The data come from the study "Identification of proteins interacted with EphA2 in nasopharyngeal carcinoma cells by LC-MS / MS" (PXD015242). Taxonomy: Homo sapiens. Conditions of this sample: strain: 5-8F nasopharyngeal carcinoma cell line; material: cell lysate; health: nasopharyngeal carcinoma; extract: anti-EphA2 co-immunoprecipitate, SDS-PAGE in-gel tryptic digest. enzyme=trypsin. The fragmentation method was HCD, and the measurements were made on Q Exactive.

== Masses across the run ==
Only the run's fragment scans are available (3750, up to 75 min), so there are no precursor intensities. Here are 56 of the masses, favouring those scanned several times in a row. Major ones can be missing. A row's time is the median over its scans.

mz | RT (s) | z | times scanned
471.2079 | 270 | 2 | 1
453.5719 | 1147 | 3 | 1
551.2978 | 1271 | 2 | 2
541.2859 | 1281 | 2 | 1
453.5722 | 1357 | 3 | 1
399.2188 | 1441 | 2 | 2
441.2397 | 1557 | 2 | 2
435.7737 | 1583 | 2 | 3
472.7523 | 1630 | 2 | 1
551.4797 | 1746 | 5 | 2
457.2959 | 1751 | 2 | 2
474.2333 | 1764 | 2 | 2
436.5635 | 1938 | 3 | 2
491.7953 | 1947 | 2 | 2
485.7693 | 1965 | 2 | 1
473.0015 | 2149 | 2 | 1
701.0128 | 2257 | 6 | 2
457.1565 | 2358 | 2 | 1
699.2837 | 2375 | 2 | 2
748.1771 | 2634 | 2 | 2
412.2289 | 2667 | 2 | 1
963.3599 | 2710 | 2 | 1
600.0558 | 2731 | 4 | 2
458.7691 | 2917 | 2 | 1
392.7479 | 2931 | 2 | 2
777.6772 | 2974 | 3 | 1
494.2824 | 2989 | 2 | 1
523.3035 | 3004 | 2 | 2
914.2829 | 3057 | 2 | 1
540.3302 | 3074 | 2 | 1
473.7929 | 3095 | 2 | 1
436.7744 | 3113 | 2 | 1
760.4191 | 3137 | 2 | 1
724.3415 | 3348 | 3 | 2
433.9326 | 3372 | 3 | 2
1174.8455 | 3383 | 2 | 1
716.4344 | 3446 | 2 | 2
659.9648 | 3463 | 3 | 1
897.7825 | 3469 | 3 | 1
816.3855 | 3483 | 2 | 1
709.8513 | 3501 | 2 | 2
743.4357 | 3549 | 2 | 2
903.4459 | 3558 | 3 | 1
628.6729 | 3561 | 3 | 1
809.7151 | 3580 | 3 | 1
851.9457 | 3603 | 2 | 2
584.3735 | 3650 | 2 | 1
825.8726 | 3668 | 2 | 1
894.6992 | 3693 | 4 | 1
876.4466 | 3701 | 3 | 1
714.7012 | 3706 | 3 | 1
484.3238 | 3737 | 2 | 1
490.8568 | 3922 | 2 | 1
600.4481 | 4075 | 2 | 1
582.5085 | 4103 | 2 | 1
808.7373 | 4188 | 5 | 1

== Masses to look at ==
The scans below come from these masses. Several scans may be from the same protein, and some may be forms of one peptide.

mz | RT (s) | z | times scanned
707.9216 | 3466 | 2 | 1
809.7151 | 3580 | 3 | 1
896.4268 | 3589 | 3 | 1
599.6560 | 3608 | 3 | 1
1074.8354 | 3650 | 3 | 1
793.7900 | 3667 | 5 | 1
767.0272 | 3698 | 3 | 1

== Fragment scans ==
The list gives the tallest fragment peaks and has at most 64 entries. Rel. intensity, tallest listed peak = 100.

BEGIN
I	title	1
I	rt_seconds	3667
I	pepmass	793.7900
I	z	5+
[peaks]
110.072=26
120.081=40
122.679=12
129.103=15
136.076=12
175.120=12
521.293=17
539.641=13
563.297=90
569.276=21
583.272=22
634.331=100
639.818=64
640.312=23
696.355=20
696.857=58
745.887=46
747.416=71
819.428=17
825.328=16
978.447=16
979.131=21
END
Fragment assignments: y1 at 175.120; y5 at 563.297; y6 at 634.331; y7 at 747.416; b10++ at 583.272; b11++ at 639.818; b12++ at 696.355; b13++ at 745.887; b14++ at 819.428; imm H at 110.072; imm F at 120.081; imm Y at 136.076; b12++ isotope at 696.857
Leading candidate: DIGWRPDSTHLLVFSTESAFHYEADGANVLAGIMSR isolated at M+2
Conf.: fairly confident, 85%
Alternatives: none
From: Integrin beta-4 (ITGB4, P16144)

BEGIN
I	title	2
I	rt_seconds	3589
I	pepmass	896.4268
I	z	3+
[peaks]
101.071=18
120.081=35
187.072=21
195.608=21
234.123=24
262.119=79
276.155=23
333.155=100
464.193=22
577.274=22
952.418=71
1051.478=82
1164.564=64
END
Fragment assignments: y2 at 276.155; y8 at 952.418; y9 at 1051.478; y10 at 1164.564; b2 at 262.119; b3 at 333.155; a2 at 234.123; internal GE at 187.072; imm F at 120.081
Leading candidate: NFAM[Oxidation]IGLGC[Carbamidomethyl]GEGGEIIVTDMDTIEK isolated at M+1
Conf.: fairly confident, 90%
Alternatives: none
From: Ubiquitin-like modifier-activating enzyme 1 (UBA1, P22314)

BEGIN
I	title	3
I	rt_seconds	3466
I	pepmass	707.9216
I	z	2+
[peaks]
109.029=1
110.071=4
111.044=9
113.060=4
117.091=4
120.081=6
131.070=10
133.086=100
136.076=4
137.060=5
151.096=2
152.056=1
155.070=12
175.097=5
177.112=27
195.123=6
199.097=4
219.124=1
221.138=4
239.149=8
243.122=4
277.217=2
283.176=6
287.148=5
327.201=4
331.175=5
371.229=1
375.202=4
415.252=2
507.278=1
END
Fragment assignments: no assignments
Leading candidate: no reliable match

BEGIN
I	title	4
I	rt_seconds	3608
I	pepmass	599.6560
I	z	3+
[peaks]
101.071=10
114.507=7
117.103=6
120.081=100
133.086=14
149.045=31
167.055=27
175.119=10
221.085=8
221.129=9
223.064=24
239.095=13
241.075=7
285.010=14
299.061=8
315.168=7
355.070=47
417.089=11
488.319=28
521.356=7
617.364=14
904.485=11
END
Fragment assignments: y1 at 175.119; y4 at 488.319; y5 at 617.364; b3 at 315.168; y8-H2O at 904.485; imm Q at 101.071; imm F at 120.081
Leading candidate: VQSLQATFGTFESILR
Conf.: fairly confident, 90%
Alternatives: none
From: Cytoskeleton-associated protein 4 (CKAP4, Q07065)

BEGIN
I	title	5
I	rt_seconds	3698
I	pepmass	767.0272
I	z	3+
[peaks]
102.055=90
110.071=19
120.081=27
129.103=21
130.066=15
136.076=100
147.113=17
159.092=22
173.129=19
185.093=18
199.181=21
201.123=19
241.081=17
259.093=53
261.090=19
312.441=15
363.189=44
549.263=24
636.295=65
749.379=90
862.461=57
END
Fragment assignments: y1 at 147.113; y3 at 363.189; y4 at 549.263; y5 at 636.295; y6 at 749.379; y7 at 862.461; b2 at 261.090; y1-H2O at 129.103; y2-NH3++ at 130.066; a1 at 102.055; internal IS-CO at 173.129; internal IS at 201.123; internal EE-H2O at 241.081; internal EE at 259.093; imm Y at 136.076; imm W at 159.092
Leading candidate: EMYDADLLEEEVIISWSEK
Conf.: fairly confident, 90%
Alternatives: none
From: Eukaryotic translation initiation factor 5 (EIF5, P55010)

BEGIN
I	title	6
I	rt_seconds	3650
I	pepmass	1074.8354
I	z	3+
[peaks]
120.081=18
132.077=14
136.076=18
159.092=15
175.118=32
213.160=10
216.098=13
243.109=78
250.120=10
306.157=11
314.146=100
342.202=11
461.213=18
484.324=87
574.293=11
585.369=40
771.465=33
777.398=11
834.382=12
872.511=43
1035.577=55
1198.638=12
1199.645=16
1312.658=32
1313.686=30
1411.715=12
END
Fragment assignments: y1 at 175.118; y4 at 484.324; y5 at 585.369; y7 at 771.465; y8 at 872.511; y9 at 1035.577; y10 at 1198.638; b2 at 243.109; b3 at 314.146; b4 at 461.213; b5 at 574.293; b7 at 834.382; internal VL at 213.160; internal NT at 216.098; imm F at 120.081; imm Y at 136.076; y10 isotope at 1199.645
Leading candidate: NQAFIEMNTEEAANTM[Oxidation]VNYYTSVTPVLR
Conf.: leaning, 80%
Alternatives: NQAFIEM[Oxidation]NTEEAANTMVNYYTSVTPVLR (doubtful, 10%)
The peaks do not settle the modification site.
From: Polypyrimidine tract-binding protein 1 (PTBP1, P26599)

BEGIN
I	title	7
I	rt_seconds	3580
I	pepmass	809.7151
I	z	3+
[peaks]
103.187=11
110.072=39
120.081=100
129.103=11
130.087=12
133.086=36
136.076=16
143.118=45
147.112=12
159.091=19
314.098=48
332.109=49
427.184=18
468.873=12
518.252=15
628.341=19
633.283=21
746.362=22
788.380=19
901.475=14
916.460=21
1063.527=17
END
Fragment assignments: y1 at 147.112; y4 at 518.252; y5 at 633.283; y6 at 746.362; y8 at 916.460; y9 at 1063.527; b3 at 332.109; y1-H2O at 129.103; y1-NH3 at 130.087; b3-H2O at 314.098; b4-H2O at 427.184; imm F at 120.081
Leading candidate: DDTIMATESEVTAFAVLDQDQK
Conf.: fairly confident, 90%
Alternatives: none
From: Adenosine kinase (ADK, P55263)

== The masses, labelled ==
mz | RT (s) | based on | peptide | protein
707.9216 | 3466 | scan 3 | no label | -
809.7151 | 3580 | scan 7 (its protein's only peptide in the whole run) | DDTIMATESEVTAFAVLDQDQK | ADK (rests on one peptide)
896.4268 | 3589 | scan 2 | NFAM[Oxidation]IGLGC[Carbamidomethyl]GEGGEIIVTDMDTIEK isolated at M+1 | UBA1
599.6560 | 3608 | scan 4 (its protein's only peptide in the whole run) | VQSLQATFGTFESILR | CKAP4 (rests on one peptide)
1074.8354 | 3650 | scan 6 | NQAFIEMNTEEAANTM[Oxidation]VNYYTSVTPVLR (site uncertain) | PTBP1
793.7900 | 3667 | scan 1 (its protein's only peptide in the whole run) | DIGWRPDSTHLLVFSTESAFHYEADGANVLAGIMSR isolated at M+2 | ITGB4 (rests on one peptide)
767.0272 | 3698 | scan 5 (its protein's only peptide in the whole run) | EMYDADLLEEEVIISWSEK | EIF5 (rests on one peptide)